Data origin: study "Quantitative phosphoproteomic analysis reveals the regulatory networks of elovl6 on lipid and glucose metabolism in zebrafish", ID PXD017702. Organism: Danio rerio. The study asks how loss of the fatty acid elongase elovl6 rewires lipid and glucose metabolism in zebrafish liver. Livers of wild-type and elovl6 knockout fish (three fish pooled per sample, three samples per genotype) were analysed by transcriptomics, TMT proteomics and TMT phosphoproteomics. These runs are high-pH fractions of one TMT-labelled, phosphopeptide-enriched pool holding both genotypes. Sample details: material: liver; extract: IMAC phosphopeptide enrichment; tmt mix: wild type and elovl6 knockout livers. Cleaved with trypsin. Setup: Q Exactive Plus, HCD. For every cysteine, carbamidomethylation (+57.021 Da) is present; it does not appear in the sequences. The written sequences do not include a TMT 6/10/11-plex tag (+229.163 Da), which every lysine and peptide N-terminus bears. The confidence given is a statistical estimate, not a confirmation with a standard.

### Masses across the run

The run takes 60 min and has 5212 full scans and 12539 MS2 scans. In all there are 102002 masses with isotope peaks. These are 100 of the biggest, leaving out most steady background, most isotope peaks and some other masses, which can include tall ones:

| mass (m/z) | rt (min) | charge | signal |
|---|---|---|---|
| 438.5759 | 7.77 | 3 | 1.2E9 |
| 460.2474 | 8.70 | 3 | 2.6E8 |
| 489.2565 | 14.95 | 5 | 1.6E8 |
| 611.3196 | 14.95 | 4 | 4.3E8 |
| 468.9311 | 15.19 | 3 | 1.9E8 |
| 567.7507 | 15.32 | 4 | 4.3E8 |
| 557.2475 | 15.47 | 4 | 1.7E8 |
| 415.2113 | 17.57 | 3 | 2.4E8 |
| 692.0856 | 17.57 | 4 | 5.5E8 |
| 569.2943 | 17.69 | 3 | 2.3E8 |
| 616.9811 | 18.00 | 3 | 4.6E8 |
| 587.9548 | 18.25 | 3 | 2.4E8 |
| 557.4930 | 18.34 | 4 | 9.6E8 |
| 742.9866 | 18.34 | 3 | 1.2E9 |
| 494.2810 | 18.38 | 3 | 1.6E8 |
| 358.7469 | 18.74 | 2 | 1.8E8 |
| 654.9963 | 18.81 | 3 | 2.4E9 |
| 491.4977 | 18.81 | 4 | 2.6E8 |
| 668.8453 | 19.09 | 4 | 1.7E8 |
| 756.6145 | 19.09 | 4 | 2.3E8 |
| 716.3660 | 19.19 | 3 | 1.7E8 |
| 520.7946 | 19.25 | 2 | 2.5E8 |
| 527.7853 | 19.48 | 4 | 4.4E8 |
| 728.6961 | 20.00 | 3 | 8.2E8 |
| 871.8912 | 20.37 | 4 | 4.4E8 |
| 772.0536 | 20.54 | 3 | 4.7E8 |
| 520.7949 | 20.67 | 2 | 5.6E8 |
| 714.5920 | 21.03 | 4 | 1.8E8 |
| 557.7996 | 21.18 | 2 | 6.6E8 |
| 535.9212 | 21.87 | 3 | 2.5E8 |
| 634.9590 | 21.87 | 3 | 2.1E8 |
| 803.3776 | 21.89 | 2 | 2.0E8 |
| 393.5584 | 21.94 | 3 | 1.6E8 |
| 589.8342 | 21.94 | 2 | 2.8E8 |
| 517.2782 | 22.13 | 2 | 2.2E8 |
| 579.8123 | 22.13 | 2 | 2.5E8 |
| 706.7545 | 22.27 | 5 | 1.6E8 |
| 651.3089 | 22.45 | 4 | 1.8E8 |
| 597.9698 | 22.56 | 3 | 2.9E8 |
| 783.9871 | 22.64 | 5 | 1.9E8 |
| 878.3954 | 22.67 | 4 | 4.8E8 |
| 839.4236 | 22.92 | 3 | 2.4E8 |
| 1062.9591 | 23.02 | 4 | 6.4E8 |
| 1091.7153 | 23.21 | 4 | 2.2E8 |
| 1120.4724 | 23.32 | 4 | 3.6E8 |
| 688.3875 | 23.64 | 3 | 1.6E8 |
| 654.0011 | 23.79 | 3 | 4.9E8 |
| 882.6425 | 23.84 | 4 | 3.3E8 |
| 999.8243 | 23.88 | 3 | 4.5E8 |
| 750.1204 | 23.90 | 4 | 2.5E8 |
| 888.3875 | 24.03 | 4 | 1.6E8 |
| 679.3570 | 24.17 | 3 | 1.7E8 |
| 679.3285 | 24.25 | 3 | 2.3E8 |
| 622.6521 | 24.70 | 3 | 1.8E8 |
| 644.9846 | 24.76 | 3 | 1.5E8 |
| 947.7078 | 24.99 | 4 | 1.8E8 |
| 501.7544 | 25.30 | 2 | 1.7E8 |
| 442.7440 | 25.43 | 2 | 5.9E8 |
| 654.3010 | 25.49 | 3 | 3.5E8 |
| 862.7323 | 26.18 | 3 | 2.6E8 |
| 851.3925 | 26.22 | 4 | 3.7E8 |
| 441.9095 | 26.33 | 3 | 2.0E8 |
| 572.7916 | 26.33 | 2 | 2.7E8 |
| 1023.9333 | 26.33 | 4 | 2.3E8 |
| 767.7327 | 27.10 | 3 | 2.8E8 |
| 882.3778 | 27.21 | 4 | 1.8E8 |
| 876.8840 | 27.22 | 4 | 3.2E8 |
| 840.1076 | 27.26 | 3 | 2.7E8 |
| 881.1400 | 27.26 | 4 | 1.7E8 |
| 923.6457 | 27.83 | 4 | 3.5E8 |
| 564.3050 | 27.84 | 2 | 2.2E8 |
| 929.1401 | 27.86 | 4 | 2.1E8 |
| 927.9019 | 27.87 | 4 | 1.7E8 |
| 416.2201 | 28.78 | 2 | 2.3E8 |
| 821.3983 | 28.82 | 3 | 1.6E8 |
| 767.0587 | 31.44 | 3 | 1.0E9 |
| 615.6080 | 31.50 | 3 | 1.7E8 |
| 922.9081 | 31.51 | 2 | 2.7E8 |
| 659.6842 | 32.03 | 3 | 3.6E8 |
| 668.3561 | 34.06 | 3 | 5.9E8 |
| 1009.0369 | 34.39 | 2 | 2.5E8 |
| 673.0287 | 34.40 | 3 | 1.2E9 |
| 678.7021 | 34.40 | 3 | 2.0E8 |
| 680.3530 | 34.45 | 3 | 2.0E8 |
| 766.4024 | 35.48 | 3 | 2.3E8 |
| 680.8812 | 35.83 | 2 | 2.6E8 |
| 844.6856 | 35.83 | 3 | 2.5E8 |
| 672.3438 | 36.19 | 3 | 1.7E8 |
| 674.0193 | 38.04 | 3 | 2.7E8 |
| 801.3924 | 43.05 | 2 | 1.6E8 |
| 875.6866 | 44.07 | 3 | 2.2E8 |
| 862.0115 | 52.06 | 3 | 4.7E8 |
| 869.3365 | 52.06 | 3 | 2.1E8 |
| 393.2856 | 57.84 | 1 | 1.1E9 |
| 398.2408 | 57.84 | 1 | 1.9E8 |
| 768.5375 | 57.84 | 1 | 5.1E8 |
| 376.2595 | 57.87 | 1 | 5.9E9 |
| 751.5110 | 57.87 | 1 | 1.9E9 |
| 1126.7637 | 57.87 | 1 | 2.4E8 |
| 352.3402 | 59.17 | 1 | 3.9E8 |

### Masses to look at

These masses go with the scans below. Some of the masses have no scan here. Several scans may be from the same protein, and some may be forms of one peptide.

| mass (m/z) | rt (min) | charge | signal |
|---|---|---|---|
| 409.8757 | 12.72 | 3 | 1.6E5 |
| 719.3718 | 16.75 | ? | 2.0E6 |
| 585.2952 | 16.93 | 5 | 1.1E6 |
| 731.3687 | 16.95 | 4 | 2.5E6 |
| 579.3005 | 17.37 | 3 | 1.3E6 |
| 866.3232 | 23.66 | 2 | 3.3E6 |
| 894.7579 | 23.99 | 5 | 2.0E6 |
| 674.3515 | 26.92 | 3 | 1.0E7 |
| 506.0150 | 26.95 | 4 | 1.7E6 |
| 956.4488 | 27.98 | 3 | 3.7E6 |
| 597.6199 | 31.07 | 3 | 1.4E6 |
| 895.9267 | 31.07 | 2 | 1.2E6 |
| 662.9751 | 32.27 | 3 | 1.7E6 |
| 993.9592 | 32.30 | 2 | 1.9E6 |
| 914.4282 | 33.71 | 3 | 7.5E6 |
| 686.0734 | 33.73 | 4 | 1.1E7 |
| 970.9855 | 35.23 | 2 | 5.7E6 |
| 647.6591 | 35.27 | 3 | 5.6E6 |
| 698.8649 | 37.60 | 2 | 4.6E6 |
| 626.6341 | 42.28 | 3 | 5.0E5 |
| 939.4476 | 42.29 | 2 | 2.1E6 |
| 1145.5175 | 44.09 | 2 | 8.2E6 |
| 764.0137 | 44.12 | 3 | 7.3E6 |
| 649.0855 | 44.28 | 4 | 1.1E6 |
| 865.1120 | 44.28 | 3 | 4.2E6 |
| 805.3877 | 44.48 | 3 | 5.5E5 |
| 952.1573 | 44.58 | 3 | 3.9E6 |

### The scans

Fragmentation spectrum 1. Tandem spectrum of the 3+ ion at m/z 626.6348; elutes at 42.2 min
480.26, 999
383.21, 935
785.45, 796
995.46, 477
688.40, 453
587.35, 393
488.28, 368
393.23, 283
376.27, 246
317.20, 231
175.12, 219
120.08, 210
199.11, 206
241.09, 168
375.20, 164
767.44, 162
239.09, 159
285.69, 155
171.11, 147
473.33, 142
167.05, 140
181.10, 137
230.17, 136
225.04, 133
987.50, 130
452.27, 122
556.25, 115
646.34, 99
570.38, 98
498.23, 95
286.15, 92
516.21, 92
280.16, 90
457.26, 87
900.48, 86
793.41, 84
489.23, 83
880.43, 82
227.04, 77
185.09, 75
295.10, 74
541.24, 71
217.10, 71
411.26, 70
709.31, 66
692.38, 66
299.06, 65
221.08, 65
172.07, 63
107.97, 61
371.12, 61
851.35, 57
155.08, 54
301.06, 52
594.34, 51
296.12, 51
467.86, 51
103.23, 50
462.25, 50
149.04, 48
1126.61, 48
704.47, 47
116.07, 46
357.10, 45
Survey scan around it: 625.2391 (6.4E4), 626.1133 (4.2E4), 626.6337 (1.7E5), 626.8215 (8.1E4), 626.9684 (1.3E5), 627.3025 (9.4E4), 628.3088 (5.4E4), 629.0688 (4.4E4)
Call: SYPS[Phospho]FSDPTVLAER - 95%
From: Palmitoyltransferase ZDHHC5-A (zdhhc5a, Q2THW0)
Peak identities: y1 = 175.12; y3 = 375.20; y4 = 488.28; y5 = 587.35; y6 = 688.40; y7 = 785.45; y7(2+) = 393.23; y8 = 900.48; y9 = 987.50; b1 = 317.20; b2 = 480.26; y7-H2O = 767.44; b2-H2O = 462.25; b4-H3PO4 = 646.34; b5-H3PO4 = 793.41; b6-H3PO4 = 880.43; b7-H3PO4 = 995.46; a2 = 452.27; int. PT-CO = 171.11; int. PT-H2O = 181.10; int. PT = 199.11; int. PTVL = 411.26; F immonium = 120.08; intact tag = 230.17

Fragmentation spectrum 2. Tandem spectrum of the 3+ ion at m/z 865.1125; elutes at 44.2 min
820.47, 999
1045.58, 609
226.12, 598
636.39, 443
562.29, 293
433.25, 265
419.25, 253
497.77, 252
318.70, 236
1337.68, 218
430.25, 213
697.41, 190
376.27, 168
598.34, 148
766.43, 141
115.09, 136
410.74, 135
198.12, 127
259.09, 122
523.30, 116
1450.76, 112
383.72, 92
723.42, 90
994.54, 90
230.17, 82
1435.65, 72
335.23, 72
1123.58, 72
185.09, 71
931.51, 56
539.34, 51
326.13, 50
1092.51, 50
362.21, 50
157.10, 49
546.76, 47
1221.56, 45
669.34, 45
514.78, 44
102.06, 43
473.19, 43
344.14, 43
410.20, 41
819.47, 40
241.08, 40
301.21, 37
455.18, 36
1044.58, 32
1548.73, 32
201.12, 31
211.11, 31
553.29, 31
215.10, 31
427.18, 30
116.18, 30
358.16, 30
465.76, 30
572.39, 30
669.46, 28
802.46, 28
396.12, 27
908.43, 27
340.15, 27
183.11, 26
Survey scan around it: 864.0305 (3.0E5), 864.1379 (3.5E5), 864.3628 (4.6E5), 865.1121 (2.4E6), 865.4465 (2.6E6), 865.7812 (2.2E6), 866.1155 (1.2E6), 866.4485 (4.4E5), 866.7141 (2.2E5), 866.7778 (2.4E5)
Call: AEPAVS[Phospho]VEEVDIPQPSPYK - 99%
From: Ribosome-binding protein 1b isoform X1 (rrbp1b, A0AC58IEV4)
Peak identities: y1 = 376.27; y2 = 539.34; y3 = 636.39; y3(2+) = 318.70; y4 = 723.42; y4(2+) = 362.21; y5 = 820.47; y5(2+) = 410.74; y7 = 1045.58; y7(2+) = 523.30; b1 = 301.21; b2 = 430.25; b4 = 598.34; b5 = 697.41; b8 = 1092.51; b9 = 1221.56; b11 = 1435.65; b12 = 1548.73; y5-H2O = 802.46; y6-NH3 = 931.51; y6-H2O(2+) = 465.76; y7-NH3(2+) = 514.78; b6-H3PO4 = 766.43; b8-H3PO4 = 994.54; b9-H3PO4 = 1123.58; b11-H3PO4 = 1337.68; b12-H3PO4 = 1450.76; int. PS-CO = 157.10; int. PS = 185.09; int. PQ-CO = 198.12; int. VD = 215.10; int. PQ = 226.12; int. EE-H2O = 241.08; int. EE = 259.09; int. EVD-H2O = 326.13; int. VEE-H2O = 340.15; int. EVD = 344.14; int. VEE = 358.16; int. S[Phospho]VE = 396.12; int. PQPS = 410.20; int. EEVD = 473.19; E immonium = 102.06; intact tag = 230.17

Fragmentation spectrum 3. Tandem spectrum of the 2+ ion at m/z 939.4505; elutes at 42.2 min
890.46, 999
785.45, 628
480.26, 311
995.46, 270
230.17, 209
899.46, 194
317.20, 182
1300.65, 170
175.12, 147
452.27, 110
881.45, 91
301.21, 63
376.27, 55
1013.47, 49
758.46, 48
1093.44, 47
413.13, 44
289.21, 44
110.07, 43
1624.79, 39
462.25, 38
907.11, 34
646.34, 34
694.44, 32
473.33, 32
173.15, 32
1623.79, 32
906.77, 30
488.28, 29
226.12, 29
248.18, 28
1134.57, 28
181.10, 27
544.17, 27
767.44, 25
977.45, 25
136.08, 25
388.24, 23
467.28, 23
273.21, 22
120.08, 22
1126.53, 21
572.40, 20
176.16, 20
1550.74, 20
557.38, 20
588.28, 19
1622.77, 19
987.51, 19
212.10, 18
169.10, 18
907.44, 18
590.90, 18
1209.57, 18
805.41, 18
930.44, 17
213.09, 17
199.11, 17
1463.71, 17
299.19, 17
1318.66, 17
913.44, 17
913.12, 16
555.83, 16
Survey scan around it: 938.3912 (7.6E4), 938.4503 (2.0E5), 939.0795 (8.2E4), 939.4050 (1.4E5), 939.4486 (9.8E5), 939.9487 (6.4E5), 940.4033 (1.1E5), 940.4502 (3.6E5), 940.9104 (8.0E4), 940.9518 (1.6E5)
The same neutral mass as scan 1, in a different charge state and at about the same time. Shared peaks include scan 1's b1, b2, y1, y4, y7 and y9.
Call: SYPS[Phospho]FSDPTVLAER - 99%
From: Palmitoyltransferase ZDHHC5-A (zdhhc5a, Q2THW0)
Peak identities: y1 = 175.12; y4 = 488.28; y7 = 785.45; y9 = 987.51; y10 = 1134.57; b1 = 317.20; b2 = 480.26; b7 = 1093.44; y7-H2O = 767.44; y12-H3PO4 = 1300.65; y13-H3PO4 = 1463.71; b2-H2O = 462.25; b4-H3PO4 = 646.34; b7-H3PO4 = 995.46; a1 = 289.21; a2 = 452.27; precursor-H3PO4(2+) = 890.46; precursor-H2O(2+) = 930.44; int. PT-H2O = 181.10; int. PT = 199.11; int. DP = 213.09; F immonium = 120.08; Y immonium = 136.08; intact tag = 230.17

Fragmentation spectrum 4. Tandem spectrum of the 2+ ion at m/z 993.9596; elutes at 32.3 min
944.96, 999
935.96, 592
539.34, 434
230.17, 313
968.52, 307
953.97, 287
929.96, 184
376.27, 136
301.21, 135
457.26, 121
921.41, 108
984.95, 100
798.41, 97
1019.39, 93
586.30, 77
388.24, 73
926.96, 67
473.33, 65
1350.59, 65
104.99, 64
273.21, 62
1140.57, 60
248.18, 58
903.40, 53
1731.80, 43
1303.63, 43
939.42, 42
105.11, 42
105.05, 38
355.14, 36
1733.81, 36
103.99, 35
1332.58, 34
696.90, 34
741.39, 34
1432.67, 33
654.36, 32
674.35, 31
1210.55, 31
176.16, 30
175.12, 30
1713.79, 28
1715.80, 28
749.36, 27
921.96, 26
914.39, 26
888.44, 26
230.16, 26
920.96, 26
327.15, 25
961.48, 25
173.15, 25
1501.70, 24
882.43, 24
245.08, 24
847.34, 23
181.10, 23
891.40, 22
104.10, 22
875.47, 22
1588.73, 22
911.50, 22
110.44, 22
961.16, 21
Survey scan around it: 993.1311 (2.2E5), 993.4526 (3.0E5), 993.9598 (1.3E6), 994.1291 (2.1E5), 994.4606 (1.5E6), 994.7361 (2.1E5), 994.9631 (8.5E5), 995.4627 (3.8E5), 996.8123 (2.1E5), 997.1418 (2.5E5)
Call: ASS[Phospho]EYGDGLGSDYK - 99%
From: Fatty acid synthase (fasn, A0AC58GYB1)
Peak identities: y1 = 376.27; y2 = 539.34; y3 = 654.36; y4 = 741.39; y5 = 798.41; y6 = 911.50; y7 = 968.52; y9 = 1140.57; y10 = 1303.63; y11 = 1432.67; b1 = 301.21; b2 = 388.24; b5 = 847.34; b7 = 1019.39; y12-H3PO4 = 1501.70; y13-H3PO4 = 1588.73; b3-H3PO4 = 457.26; b4-H3PO4 = 586.30; b5-H3PO4 = 749.36; b7-H3PO4 = 921.41; b12-H3PO4 = 1350.59; a1 = 273.21; precursor-H3PO4(2+) = 944.96; precursor-H2O(2+) = 984.95

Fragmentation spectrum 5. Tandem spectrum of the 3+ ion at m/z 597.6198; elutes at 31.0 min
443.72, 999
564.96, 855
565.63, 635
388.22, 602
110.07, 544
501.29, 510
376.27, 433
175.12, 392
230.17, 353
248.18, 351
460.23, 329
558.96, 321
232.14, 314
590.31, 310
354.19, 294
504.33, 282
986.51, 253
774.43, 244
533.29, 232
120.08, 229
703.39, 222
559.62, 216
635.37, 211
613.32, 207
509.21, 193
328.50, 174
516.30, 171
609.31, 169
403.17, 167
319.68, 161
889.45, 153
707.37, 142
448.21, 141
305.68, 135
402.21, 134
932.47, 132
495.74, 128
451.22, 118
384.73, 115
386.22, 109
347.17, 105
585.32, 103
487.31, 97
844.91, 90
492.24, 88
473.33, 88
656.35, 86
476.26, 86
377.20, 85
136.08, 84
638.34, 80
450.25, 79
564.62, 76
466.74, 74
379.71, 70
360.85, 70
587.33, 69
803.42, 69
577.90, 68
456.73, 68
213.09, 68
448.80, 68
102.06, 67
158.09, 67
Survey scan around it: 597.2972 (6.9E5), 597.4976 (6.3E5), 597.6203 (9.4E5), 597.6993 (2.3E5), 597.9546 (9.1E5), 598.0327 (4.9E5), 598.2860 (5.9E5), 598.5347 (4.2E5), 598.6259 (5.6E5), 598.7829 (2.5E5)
Call: VGDHS[Phospho]PDALNVMAR - 99%
From: Protein FAM83G (fam83gb, A0A8M2BI56)
Peak identities: y1 = 175.12; y3 = 377.20; y4 = 476.26; y5 = 590.31; y6 = 703.39; y7 = 774.43; y8 = 889.45; y9 = 986.51; b3 = 501.29; b4 = 638.34; b4(2+) = 319.68; b5(2+) = 403.17; b7(2+) = 509.21; y1-NH3 = 158.09; b5-H3PO4 = 707.37; b5-H3PO4(2+) = 354.19; b7-H3PO4(2+) = 460.23; b8-H3PO4(2+) = 495.74; b10-H3PO4(2+) = 609.31; precursor-H3PO4(3+) = 564.96; H immonium = 110.07; intact tag = 230.17

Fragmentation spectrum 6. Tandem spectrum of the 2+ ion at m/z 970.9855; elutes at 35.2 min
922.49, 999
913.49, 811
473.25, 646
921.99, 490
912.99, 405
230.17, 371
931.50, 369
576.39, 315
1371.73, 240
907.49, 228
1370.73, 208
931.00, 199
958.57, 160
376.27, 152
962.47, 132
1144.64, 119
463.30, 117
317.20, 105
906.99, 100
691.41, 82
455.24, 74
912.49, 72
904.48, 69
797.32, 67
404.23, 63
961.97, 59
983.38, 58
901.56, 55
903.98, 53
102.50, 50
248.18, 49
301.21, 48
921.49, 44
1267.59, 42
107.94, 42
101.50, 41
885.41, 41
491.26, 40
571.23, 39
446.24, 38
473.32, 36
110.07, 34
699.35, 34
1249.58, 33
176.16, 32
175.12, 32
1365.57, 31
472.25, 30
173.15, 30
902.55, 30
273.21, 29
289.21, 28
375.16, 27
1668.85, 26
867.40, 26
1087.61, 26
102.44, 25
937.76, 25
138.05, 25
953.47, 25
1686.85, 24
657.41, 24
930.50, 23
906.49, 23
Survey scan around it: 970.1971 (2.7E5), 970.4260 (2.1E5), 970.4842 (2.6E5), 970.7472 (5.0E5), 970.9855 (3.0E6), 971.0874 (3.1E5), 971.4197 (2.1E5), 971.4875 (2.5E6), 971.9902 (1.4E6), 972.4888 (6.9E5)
Call: SSS[Phospho]PEGEGPIDLSK - 99%
From: Fog1 (zfpm1, Q2QKK0)
Peak identities: y1 = 376.27; y2 = 463.30; y3 = 576.39; y4 = 691.41; y7 = 958.57; y8 = 1087.61; y9 = 1144.64; y11 = 1370.73; b1 = 317.20; b2 = 404.23; b3 = 571.23; b5 = 797.32; b7 = 983.38; b11 = 1365.57; b3-H3PO4 = 473.25; b5-H3PO4 = 699.35; b7-H3PO4 = 885.41; b11-H3PO4 = 1267.59; a1 = 289.21; precursor-H3PO4(2+) = 921.99; precursor-H2O(2+) = 961.97; precursor-NH3(2+) = 962.47; intact tag = 230.17; precursor-H3PO4(2+) M+1 = 922.49; y11 M+1 = 1371.73

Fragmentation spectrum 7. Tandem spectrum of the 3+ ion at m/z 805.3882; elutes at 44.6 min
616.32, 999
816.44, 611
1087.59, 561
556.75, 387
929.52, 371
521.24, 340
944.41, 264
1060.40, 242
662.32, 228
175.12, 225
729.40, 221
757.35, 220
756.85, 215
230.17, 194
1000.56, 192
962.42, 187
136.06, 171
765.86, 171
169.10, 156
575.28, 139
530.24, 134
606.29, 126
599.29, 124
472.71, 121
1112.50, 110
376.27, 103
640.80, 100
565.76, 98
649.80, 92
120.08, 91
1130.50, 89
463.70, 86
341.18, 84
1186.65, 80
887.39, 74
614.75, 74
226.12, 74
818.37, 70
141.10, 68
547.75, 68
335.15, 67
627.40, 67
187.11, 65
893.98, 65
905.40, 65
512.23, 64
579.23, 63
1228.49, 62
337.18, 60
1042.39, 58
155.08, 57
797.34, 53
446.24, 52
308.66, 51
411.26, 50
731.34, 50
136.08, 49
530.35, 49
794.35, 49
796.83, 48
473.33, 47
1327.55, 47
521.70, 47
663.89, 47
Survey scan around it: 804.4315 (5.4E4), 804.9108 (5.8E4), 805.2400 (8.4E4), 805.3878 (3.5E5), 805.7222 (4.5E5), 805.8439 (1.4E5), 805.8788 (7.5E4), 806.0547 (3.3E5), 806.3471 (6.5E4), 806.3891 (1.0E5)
Call: SEESS[Phospho]SSGPAVSALSIPAICR - 55%; alternatively SEESSS[Phospho]SGPAVSALSIPAICR - 30%; alternatively SEESSSS[Phospho]GPAVSALSIPAICR - 10%
From: Fatty acid synthase (fasn, A0AC58GYB1)
Peak identities (first sequence): y1 = 175.12; y2 = 335.15; y5 = 616.32; y5(2+) = 308.66; y6 = 729.40; y7 = 816.44; y8 = 929.52; y9 = 1000.56; y10 = 1087.59; y11 = 1186.65; b2 = 446.24; b3 = 575.28; b4 = 662.32; b8 = 1060.40; b10 = 1228.49; b11 = 1327.55; y5-NH3 = 599.29; b5-H3PO4 = 731.34; b6-H3PO4 = 818.37; b7-H3PO4 = 905.40; b8-H3PO4 = 962.42; b8-H2O = 1042.39; b10-H3PO4 = 1130.50; int. PA-CO = 141.10; int. GP = 155.08; int. PA = 169.10; int. VS = 187.11; int. GPA = 226.12; int. LSIP = 411.26; intact tag = 230.17

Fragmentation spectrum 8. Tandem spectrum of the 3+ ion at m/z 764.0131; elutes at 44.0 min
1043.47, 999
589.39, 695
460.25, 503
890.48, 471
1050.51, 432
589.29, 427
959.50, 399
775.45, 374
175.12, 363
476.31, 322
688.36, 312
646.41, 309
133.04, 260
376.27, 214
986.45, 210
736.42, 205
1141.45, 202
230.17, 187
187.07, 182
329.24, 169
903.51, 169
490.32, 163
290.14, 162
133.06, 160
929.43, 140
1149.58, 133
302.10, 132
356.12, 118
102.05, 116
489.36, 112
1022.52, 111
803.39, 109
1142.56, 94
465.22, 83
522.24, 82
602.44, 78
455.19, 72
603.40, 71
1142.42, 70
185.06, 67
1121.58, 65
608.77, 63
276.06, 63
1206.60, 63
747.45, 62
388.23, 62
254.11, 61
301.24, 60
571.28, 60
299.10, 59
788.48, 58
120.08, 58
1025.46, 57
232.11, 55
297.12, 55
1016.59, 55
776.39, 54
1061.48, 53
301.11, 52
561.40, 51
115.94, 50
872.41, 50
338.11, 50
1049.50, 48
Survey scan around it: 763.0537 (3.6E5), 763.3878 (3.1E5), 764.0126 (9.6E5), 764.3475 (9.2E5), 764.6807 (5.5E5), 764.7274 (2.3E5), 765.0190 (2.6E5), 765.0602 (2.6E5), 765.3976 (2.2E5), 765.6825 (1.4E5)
Call: VFIGEDCVGGGS[Phospho]DVEGLDR - 99%
From: Glrx protein (glrx, Q5XJ42)
Peak identities: y1 = 175.12; y2 = 290.14; y4 = 460.25; y5 = 589.29; y6 = 688.36; y7 = 803.39; y11 = 1141.45; b1 = 329.24; b2 = 476.31; b3 = 589.39; b4 = 646.41; b5 = 775.45; b6 = 890.48; b7 = 1050.51; b8 = 1149.58; b9 = 1206.60; y5-H2O = 571.28; y8-H3PO4 = 872.41; y9-H3PO4 = 929.43; y9-H3PO4(2+) = 465.22; y10-H3PO4 = 986.45; y11-H3PO4 = 1043.47; y11-H3PO4(2+) = 522.24; a1 = 301.24; a3 = 561.40; a5 = 747.45; a7 = 1022.52; a8 = 1121.58; int. GE = 187.07; int. DC = 276.06; int. GED = 302.10; E immonium = 102.05; F immonium = 120.08; C(cam) immonium = 133.04; intact tag = 230.17

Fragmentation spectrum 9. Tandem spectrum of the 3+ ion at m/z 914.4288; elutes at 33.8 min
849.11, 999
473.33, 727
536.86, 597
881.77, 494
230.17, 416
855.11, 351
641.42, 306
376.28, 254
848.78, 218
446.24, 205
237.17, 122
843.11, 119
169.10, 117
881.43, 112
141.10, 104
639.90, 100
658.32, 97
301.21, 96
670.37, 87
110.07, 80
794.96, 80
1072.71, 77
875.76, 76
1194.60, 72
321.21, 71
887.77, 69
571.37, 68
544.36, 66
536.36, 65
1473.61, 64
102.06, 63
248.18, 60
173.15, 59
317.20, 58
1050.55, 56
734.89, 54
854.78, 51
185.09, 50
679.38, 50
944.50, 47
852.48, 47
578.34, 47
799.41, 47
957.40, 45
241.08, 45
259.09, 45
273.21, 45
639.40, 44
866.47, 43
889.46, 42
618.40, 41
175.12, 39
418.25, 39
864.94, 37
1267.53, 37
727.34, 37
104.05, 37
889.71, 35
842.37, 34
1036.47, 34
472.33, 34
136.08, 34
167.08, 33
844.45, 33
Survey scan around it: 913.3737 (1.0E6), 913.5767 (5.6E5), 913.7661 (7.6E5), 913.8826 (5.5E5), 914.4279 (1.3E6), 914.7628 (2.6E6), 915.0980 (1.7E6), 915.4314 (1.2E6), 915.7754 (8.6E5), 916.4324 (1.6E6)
Call: SEPDS[Phospho]DDFYHS[Phospho]PKLEK - 99%
From: DNA topoisomerase I (top1a, Q1ED17)
Peak identities: y1 = 376.28; y3 = 618.40; y5 = 1072.71; y5(2+) = 536.86; b1 = 317.20; b2 = 446.24; b4 = 658.32; y6-H3PO4(2+) = 571.37; y7-H3PO4(2+) = 639.90; y9-H3PO4(2+) = 794.96; y10-H3PO4(2+) = 852.48; b5-H3PO4 = 727.34; b6-H3PO4 = 842.37; b7-H3PO4 = 957.40; b9-H3PO4 = 1267.53; a2 = 418.25; precursor-H3PO4(3+) = 881.77; E immonium = 102.06; H immonium = 110.07; Y immonium = 136.08; intact tag = 230.17

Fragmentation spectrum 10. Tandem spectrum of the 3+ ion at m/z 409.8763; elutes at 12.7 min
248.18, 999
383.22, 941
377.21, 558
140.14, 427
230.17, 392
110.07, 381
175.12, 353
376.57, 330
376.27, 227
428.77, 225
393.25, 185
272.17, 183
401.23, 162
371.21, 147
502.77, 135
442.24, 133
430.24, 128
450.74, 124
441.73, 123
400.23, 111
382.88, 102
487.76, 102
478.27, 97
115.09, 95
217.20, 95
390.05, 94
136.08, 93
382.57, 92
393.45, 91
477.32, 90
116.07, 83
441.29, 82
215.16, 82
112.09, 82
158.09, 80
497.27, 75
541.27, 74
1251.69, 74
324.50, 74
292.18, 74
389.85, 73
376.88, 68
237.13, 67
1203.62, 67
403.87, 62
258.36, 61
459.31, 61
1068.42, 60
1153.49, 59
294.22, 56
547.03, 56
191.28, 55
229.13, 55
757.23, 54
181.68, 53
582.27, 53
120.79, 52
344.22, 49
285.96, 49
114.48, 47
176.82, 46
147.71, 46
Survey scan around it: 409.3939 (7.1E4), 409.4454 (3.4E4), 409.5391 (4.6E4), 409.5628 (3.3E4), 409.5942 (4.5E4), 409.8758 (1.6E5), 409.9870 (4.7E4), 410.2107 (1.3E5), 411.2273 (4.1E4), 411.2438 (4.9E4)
Call: unassigned

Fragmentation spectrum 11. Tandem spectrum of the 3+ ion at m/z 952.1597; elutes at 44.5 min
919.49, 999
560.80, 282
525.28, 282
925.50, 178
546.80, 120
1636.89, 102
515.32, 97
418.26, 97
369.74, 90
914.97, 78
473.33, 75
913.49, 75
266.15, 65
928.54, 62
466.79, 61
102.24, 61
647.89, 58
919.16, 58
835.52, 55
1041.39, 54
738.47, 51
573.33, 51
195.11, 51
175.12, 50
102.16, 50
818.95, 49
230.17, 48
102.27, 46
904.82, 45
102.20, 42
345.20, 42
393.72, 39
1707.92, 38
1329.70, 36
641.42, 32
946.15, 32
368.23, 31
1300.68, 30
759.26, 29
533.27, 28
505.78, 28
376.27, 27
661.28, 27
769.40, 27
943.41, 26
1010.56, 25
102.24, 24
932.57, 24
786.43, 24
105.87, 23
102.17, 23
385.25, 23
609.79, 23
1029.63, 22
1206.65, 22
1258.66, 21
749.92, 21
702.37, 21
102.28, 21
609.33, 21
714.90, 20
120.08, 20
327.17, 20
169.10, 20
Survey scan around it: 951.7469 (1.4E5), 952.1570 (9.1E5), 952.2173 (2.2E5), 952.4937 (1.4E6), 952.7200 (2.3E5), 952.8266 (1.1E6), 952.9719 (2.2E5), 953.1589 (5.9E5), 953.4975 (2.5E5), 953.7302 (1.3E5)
Call: DSTPRPPS[Phospho]APPLASQDLIESTPLR - 99%
From: Zgc:76869 (azi2, Q6NZS7)
Peak identities: y1 = 175.12; y3 = 385.25; y5 = 573.33; y6 = 702.37; y8 = 928.54; y11 = 1258.66; y12 = 1329.70; y15 = 1636.89; y15(2+) = 818.95; y16 = 1707.92; b1 = 345.20; b3 = 533.27; b5 = 786.43; b5(2+) = 393.72; b9(2+) = 609.79; y3-NH3 = 368.23; y23-H3PO4(2+) = 1206.65; b5-NH3 = 769.40; b8-H3PO4(2+) = 525.28; b9-H3PO4(2+) = 560.80; b10-H3PO4(2+) = 609.33; b13-H3PO4(2+) = 749.92; b16-H3PO4(2+) = 914.97; precursor-H3PO4(3+) = 919.49; precursor-H2O(3+) = 946.15; int. AP = 169.10; int. PP = 195.11; int. APP = 266.15; intact tag = 230.17

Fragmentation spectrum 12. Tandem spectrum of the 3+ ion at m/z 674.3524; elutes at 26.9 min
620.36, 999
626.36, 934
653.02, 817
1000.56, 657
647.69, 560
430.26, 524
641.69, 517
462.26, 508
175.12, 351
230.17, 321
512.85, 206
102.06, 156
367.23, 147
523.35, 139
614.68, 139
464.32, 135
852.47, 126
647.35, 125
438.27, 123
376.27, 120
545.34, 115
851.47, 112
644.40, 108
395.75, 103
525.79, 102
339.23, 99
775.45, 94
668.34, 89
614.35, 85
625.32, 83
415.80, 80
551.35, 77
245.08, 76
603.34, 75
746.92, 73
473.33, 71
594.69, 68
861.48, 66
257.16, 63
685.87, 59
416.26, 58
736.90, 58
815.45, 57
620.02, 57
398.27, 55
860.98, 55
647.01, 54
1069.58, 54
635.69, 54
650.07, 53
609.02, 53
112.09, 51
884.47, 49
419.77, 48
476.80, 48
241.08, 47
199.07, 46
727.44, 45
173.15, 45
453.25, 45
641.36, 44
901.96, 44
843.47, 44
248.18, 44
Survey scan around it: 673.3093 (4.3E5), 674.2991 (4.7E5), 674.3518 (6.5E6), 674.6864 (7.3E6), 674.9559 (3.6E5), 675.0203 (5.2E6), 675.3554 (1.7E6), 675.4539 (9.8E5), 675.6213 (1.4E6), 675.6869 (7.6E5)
Call: HAIM[Oxidation]RS[Phospho]PQMVSAIVR - 99%
From: Catenin beta-1 (ctnnb1, F1QGH7)
Peak identities: y1 = 175.12; y5 = 545.34; y6 = 644.40; y7 = 775.45; y9 = 1000.56; b1 = 367.23; b2 = 438.27; b3 = 551.35; y2-NH3 = 257.16; y10-H3PO4 = 1069.58; b6-H3PO4(2+) = 462.26; a1 = 339.23; a3 = 523.35; precursor-H3PO4(3+) = 641.69; precursor-CH4SO(3+) = 653.02; precursor-H2O(3+) = 668.34; R-NH3 immonium = 112.09; intact tag = 230.17

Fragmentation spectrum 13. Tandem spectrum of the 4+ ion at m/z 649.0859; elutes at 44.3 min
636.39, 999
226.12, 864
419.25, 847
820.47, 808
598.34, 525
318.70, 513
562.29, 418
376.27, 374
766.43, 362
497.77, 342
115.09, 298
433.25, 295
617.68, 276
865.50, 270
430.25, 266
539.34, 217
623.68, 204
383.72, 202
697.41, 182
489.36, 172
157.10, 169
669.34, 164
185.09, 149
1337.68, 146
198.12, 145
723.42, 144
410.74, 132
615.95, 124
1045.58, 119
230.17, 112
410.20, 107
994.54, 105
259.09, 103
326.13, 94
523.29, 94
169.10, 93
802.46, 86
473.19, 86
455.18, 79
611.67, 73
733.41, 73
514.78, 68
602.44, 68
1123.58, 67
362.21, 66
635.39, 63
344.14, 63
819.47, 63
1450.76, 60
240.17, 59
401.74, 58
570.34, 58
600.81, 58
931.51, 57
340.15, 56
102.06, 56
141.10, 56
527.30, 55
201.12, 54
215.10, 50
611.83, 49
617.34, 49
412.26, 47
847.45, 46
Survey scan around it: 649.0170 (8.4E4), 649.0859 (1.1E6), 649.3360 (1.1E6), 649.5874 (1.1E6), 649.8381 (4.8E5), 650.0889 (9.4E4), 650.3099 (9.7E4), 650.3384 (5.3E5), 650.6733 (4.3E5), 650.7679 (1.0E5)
The same neutral mass as scan 2, in a different charge state and at about the same time. Shared peaks include scan 2's y3, y3(2+), y4, y4(2+), y5, y5(2+), y7 and y7(2+).
Call: AEPAVS[Phospho]VEEVDIPQPSPYK - 99%
From: Ribosome-binding protein 1b isoform X1 (rrbp1b, A0AC58IEV4)
Peak identities: y1 = 376.27; y2 = 539.34; y3 = 636.39; y3(2+) = 318.70; y4 = 723.42; y4(2+) = 362.21; y5 = 820.47; y5(2+) = 410.74; y7 = 1045.58; y7(2+) = 523.29; b2 = 430.25; b3 = 527.30; b4 = 598.34; b5 = 697.41; y5-H2O = 802.46; y5-H2O(2+) = 401.74; y6-NH3 = 931.51; y7-NH3(2+) = 514.78; b6-H3PO4 = 766.43; b7-H3PO4 = 865.50; b8-H3PO4 = 994.54; b9-H3PO4 = 1123.58; b11-H3PO4 = 1337.68; b12-H3PO4 = 1450.76; a4 = 570.34; int. PA-CO = 141.10; int. PS-CO = 157.10; int. PA = 169.10; int. PS = 185.09; int. PQ-CO = 198.12; int. VD = 215.10; int. PQ = 226.12; int. EE = 259.09; int. EVD-H2O = 326.13; int. EVD = 344.14; int. PQPS = 410.20; int. EEVD = 473.19; E immonium = 102.06; intact tag = 230.17

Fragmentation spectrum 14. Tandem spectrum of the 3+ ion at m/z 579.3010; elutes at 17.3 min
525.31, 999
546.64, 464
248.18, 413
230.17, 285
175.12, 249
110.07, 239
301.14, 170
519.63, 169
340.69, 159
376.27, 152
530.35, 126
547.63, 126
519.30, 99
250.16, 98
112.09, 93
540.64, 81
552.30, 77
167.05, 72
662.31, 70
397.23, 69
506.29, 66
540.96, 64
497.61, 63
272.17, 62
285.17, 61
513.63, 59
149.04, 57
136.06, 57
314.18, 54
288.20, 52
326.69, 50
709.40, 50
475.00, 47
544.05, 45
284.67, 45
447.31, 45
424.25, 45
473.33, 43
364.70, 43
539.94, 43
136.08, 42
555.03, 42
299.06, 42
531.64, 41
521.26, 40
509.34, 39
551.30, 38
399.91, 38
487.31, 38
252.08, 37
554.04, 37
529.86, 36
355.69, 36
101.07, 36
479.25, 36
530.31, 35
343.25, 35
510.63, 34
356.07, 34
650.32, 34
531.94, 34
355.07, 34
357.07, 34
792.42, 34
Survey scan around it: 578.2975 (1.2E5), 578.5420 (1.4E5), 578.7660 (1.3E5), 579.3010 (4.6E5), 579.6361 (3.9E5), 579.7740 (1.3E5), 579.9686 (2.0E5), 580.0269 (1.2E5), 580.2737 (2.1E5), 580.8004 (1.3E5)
Call: LM[Oxidation]HTQTLS[Phospho]PARR - 98%
From: Protein FAM83G (fam83gb, A0A8M2BI56)
Peak identities: y1 = 175.12; y4(2+) = 250.16; b1 = 343.25; b3(2+) = 314.18; b4(2+) = 364.70; b6(2+) = 479.25; y5-H3PO4(2+) = 284.67; y9-H3PO4(2+) = 506.29; b4-H2O(2+) = 355.69; precursor-H3PO4(3+) = 546.64; Q immonium = 101.07; H immonium = 110.07; R-NH3 immonium = 112.09; intact tag = 230.17

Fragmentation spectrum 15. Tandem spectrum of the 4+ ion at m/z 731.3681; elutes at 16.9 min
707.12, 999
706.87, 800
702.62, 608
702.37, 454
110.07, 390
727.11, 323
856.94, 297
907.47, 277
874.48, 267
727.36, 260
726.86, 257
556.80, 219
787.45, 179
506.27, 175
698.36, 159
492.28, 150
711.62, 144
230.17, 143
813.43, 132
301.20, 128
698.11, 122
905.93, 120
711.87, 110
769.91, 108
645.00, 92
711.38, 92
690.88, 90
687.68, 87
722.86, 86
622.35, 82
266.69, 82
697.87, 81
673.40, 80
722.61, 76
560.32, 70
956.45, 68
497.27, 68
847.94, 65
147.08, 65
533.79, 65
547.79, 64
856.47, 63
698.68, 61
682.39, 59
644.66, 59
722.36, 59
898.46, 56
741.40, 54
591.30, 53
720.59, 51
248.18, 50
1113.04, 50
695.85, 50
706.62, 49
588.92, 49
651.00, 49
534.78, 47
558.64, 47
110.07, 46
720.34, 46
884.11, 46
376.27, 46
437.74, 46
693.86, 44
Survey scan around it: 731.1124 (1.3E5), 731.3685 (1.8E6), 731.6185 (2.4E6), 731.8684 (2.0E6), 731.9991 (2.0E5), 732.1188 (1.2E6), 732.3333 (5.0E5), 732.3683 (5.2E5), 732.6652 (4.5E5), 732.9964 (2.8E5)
Call: TQTLNSHTSSGTHSIQAQDS[Phospho]RK - 95%
From: Claudin-2 (cldn2, A0A8M2BHN3)
Peak identities: y1 = 376.27; y2(2+) = 266.69; y14(2+) = 905.93; y15(2+) = 956.45; b3 = 560.32; b4 = 673.40; b5 = 787.45; b6 = 874.48; b7(2+) = 506.27; b8(2+) = 556.80; b12(2+) = 722.86; y3-H3PO4(2+) = 301.20; y9-H3PO4(2+) = 622.35; y10-H3PO4(2+) = 690.88; y11-H3PO4(2+) = 741.40; y12-H3PO4(2+) = 769.91; y13-H3PO4(2+) = 813.43; y14-H3PO4(2+) = 856.94; y15-H3PO4(2+) = 907.47; b6-H2O = 856.47; b7-H2O(2+) = 497.27; b8-H2O(2+) = 547.79; b9-H2O(2+) = 591.30; precursor-H3PO4(4+) = 706.87; precursor-H2O(4+) = 726.86; precursor-NH3(4+) = 727.11; H immonium = 110.07; intact tag = 230.17; precursor-H3PO4(4+) M+1 = 707.12; precursor-NH3(4+) M+1 = 727.36

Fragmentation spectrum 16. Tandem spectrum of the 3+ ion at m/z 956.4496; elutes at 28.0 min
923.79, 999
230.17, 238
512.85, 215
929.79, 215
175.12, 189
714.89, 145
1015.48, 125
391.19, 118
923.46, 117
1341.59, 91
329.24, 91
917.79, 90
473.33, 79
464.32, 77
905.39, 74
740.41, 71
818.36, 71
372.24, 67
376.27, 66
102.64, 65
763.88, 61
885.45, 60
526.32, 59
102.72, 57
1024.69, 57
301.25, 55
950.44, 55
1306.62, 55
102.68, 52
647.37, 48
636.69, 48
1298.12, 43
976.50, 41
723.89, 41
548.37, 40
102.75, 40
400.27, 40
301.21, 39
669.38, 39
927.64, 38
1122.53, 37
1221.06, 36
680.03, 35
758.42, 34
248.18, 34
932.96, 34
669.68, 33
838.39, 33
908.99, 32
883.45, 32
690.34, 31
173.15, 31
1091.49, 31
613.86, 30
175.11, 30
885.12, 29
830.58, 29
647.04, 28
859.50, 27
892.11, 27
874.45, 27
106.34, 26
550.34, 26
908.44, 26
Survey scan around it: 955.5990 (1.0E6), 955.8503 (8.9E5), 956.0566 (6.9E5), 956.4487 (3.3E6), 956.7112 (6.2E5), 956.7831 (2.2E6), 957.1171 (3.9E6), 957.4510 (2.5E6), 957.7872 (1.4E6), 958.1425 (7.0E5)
Call: VAGS[Phospho]VDKESDSYSVSPSQDTDR - 99%
From: Cell adhesion molecule DSCAM (dscama, A0AB32U2G5)
Peak identities: y1 = 175.12; y3 = 391.19; y7 = 818.36; y8 = 905.39; y10 = 1091.49; y12 = 1341.59; y16(2+) = 1015.48; y18(2+) = 1122.53; b1 = 329.24; b2 = 400.27; b6 = 838.39; b10(2+) = 763.88; y21-H3PO4(2+) = 1221.06; b4-H3PO4 = 526.32; b6-H3PO4 = 740.41; b8-H3PO4(2+) = 613.86; b10-H3PO4(2+) = 714.89; b13-H3PO4(2+) = 883.45; b15-H3PO4(2+) = 976.50; b21-H3PO4(2+) = 1298.12; a1 = 301.25; precursor-H3PO4(3+) = 923.79; precursor-H2O(3+) = 950.44

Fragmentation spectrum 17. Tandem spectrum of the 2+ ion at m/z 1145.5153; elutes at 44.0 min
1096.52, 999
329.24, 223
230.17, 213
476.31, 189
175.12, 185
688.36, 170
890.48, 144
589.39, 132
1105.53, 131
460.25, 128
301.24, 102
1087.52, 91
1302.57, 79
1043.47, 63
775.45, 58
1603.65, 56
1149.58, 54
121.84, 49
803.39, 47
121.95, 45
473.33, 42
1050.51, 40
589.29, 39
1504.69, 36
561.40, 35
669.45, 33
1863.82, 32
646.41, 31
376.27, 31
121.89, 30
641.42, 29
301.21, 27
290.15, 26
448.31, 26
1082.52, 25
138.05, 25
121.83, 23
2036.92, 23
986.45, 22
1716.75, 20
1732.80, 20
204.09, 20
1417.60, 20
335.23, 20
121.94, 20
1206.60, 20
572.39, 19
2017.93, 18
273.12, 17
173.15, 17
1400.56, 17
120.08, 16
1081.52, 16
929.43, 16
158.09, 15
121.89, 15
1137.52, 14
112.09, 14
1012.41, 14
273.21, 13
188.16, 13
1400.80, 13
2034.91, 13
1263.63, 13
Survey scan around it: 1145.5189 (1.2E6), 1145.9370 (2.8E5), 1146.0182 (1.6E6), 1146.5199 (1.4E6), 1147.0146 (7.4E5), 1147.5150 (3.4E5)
The same neutral mass as scan 8, in a different charge state and at about the same time. The peaks in common include that scan's b8, b9, y1, y2, y4, y5, y6 and y7.
Call: VFIGEDCVGGGS[Phospho]DVEGLDR - 99%
From: Glrx protein (glrx, Q5XJ42)
Peak identities: y1 = 175.12; y2 = 290.15; y4 = 460.25; y5 = 589.29; y6 = 688.36; y7 = 803.39; y13 = 1400.56; b1 = 329.24; b2 = 476.31; b3 = 589.39; b4 = 646.41; b5 = 775.45; b6 = 890.48; b7 = 1050.51; b8 = 1149.58; b9 = 1206.60; b10 = 1263.63; y1-NH3 = 158.09; y2-NH3 = 273.12; y9-H3PO4 = 929.43; y10-H3PO4 = 986.45; y11-H3PO4 = 1043.47; y13-H3PO4 = 1302.57; y14-H3PO4 = 1417.60; y16-H3PO4 = 1603.65; y17-H3PO4 = 1716.75; y18-H3PO4 = 1863.82; b13-H3PO4 = 1504.69; b15-H3PO4 = 1732.80; b18-H3PO4 = 2017.93; a1 = 301.24; a2 = 448.31; a3 = 561.40; precursor-H3PO4(2+) = 1096.52; R-NH3 immonium = 112.09; F immonium = 120.08; intact tag = 230.17

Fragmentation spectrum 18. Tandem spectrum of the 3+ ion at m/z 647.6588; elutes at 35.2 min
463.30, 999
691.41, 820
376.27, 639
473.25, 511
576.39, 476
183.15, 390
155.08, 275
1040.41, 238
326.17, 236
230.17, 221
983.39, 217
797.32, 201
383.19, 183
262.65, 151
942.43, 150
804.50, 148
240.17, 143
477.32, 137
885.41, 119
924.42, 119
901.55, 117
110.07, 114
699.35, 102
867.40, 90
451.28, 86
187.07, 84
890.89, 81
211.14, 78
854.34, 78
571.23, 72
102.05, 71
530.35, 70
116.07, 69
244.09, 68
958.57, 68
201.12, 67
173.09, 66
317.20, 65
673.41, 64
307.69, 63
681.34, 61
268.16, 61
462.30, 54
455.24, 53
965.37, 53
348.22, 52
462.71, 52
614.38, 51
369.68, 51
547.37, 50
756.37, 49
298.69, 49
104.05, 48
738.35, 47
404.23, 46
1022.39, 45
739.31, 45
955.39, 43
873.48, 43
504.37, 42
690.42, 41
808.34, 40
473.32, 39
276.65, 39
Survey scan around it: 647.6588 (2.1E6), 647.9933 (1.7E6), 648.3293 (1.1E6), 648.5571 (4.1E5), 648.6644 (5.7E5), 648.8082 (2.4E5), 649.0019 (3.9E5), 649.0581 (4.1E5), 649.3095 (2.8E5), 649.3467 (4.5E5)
Same neutral mass as scan 6, at another charge and at about the same time. Recurring here: that scan's b3, b5, b7, y1, y2, y3, y4 and y7.
Call: SSS[Phospho]PEGEGPIDLSK - 95%
From: Fog1 (zfpm1, Q2QKK0)
Peak identities: y1 = 376.27; y2 = 463.30; y3 = 576.39; y4 = 691.41; y5 = 804.50; y6 = 901.55; y6(2+) = 451.28; y7 = 958.57; b1 = 317.20; b2 = 404.23; b3 = 571.23; b5 = 797.32; b6 = 854.34; b7 = 983.39; b8 = 1040.41; y4-H2O = 673.41; b3-H3PO4 = 473.25; b5-H3PO4 = 699.35; b6-H3PO4 = 756.37; b7-H3PO4 = 885.41; b7-H2O = 965.37; b8-H3PO4 = 942.43; b8-H2O = 1022.39; a7 = 955.39; int. GP = 155.08; int. PI-CO = 183.15; int. EG = 187.07; int. LS = 201.12; int. PI = 211.14; int. GEG = 244.09; int. GPI = 268.16; int. PID = 326.17; int. GPID = 383.19; E immonium = 102.05; intact tag = 230.17

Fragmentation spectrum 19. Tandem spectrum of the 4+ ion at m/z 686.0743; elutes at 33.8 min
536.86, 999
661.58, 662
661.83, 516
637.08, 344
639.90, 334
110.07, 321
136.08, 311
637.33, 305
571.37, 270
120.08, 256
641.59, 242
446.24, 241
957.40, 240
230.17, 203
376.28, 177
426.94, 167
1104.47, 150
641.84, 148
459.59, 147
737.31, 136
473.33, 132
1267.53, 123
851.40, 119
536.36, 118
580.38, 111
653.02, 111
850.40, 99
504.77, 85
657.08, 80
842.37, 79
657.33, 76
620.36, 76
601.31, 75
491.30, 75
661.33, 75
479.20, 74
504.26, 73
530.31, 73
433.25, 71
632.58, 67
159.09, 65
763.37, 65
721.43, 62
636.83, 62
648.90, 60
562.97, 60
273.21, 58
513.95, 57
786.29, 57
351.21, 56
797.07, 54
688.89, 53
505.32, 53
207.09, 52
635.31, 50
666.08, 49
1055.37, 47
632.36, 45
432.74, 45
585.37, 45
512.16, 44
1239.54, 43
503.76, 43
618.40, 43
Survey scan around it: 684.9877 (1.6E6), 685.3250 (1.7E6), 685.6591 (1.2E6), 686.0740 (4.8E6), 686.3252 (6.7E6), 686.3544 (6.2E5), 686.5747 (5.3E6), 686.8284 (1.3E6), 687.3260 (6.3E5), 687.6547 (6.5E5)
Same neutral mass as scan 9, in a different charge state and at about the same time. The peaks in common include scan 9's b2, y1, y3 and y5(2+).
Call: SEPDS[Phospho]DDFYHS[Phospho]PKLEK - 99%
From: DNA topoisomerase I (top1a, Q1ED17)
Peak identities: y1 = 376.28; y2 = 505.32; y3 = 618.40; y5(2+) = 536.86; y6(2+) = 620.36; y7(2+) = 688.89; y7(3+) = 459.59; y8(3+) = 513.95; y9(3+) = 562.97; y10(3+) = 601.31; b2 = 446.24; b7 = 1055.37; y6-H3PO4(2+) = 571.37; y7-H3PO4(2+) = 639.90; y8-H3PO4(2+) = 721.43; b6-H3PO4 = 842.37; b7-H3PO4 = 957.40; b8-H3PO4 = 1104.47; b9-H3PO4 = 1267.53; b11-H3PO4(2+) = 786.29; precursor-H3PO4(4+) = 661.58; H immonium = 110.07; F immonium = 120.08; Y immonium = 136.08; intact tag = 230.17; precursor-H3PO4(4+) M+1 = 661.83

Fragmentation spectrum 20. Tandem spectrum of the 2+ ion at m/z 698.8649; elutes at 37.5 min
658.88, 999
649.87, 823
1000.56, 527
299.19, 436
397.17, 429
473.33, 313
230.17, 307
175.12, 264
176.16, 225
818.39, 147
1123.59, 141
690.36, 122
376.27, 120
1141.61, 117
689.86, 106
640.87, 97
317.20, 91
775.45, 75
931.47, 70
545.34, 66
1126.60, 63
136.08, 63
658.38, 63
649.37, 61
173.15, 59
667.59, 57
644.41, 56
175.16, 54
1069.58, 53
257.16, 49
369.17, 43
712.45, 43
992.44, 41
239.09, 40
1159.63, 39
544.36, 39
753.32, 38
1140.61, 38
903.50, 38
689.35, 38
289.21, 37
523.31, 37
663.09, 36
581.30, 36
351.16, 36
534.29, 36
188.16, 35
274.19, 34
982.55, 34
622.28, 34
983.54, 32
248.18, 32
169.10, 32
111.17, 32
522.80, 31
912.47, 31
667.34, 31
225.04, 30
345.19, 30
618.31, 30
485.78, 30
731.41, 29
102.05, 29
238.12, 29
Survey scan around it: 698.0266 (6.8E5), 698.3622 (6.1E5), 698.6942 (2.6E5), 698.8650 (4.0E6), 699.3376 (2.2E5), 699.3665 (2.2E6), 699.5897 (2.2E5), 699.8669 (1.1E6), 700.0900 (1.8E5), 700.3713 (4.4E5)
Compared with scan 12, the neutral mass is about 624.32 Da lighter. Shared peaks include scan 12's y1, y5, y6, y7 and y9.
Call: S[Phospho]PQMVSAIVR - 99%
From: Catenin beta-1 (ctnnb1, F1QGH7)
Peak identities: y1 = 175.12; y2 = 274.19; y5 = 545.34; y6 = 644.41; y7 = 775.45; y8 = 903.50; y9 = 1000.56; b1 = 397.17; b3 = 622.28; b4 = 753.32; y2-NH3 = 257.16; y9-H2O = 982.55; y9-NH3 = 983.54; b7-H3PO4 = 912.47; b7-H2O = 992.44; a1 = 369.17; precursor-H3PO4(2+) = 649.87; precursor-H2O(2+) = 689.86; intact tag = 230.17; precursor-H2O(2+) M+1 = 690.36

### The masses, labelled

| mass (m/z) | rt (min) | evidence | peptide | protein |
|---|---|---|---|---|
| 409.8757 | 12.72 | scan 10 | unknown | - |
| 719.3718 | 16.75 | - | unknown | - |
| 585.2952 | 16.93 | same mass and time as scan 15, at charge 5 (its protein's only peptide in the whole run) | TQTLNSHTSSGTHSIQAQDS[Phospho]RK | cldn2 (rests on one peptide) |
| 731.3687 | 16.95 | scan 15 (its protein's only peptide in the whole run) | TQTLNSHTSSGTHSIQAQDS[Phospho]RK | cldn2 (rests on one peptide) |
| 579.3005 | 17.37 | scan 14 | LM[Oxidation]HTQTLS[Phospho]PARR | fam83gb |
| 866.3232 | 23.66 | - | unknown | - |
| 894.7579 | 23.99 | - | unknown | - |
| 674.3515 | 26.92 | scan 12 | HAIM[Oxidation]RS[Phospho]PQMVSAIVR | ctnnb1 |
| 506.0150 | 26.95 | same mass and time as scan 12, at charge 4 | HAIM[Oxidation]RS[Phospho]PQMVSAIVR | ctnnb1 |
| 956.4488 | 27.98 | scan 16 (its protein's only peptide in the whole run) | VAGS[Phospho]VDKESDSYSVSPSQDTDR | dscama (rests on one peptide) |
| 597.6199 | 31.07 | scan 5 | VGDHS[Phospho]PDALNVMAR | fam83gb |
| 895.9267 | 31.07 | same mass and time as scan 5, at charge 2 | VGDHS[Phospho]PDALNVMAR | fam83gb |
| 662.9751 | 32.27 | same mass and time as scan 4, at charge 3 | ASS[Phospho]EYGDGLGSDYK | fasn |
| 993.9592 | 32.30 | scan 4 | ASS[Phospho]EYGDGLGSDYK | fasn |
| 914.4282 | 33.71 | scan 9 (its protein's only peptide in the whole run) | SEPDS[Phospho]DDFYHS[Phospho]PKLEK | top1a (rests on one peptide) |
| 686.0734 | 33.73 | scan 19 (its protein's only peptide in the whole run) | SEPDS[Phospho]DDFYHS[Phospho]PKLEK | top1a (rests on one peptide) |
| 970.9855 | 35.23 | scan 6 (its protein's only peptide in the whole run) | SSS[Phospho]PEGEGPIDLSK | zfpm1 (rests on one peptide) |
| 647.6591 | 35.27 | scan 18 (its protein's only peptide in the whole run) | SSS[Phospho]PEGEGPIDLSK | zfpm1 (rests on one peptide) |
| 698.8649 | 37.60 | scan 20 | S[Phospho]PQMVSAIVR | ctnnb1 |
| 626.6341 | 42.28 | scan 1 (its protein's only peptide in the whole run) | SYPS[Phospho]FSDPTVLAER | zdhhc5a (rests on one peptide) |
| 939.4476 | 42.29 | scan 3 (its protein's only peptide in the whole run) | SYPS[Phospho]FSDPTVLAER | zdhhc5a (rests on one peptide) |
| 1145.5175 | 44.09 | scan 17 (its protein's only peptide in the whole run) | VFIGEDCVGGGS[Phospho]DVEGLDR | glrx (rests on one peptide) |
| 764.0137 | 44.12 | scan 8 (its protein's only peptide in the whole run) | VFIGEDCVGGGS[Phospho]DVEGLDR | glrx (rests on one peptide) |
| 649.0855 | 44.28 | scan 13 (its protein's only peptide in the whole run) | AEPAVS[Phospho]VEEVDIPQPSPYK | rrbp1b (rests on one peptide) |
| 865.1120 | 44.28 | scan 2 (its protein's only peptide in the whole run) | AEPAVS[Phospho]VEEVDIPQPSPYK | rrbp1b (rests on one peptide) |
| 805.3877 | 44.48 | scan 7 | SEESS[Phospho]SSGPAVSALSIPAICR (site uncertain) | fasn |
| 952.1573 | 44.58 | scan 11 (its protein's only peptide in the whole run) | DSTPRPPS[Phospho]APPLASQDLIESTPLR | azi2 (rests on one peptide) |

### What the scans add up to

- Scans 4 and 7: 2 peptides of Fatty acid synthase (fasn, A0AC58GYB1). These scans cover residues 1864-1884 and 2450-2463 of its 2511 residues.
- Scans 5 and 14: 2 peptides of Protein FAM83G (fam83gb, A0A8M2BI56). These scans cover residues 616-629 and 754-765 of its 822 residues.
- Scans 12 and 20: 2 peptides of Catenin beta-1 (ctnnb1, F1QGH7). These scans cover residues 185-199 of its 780 residues.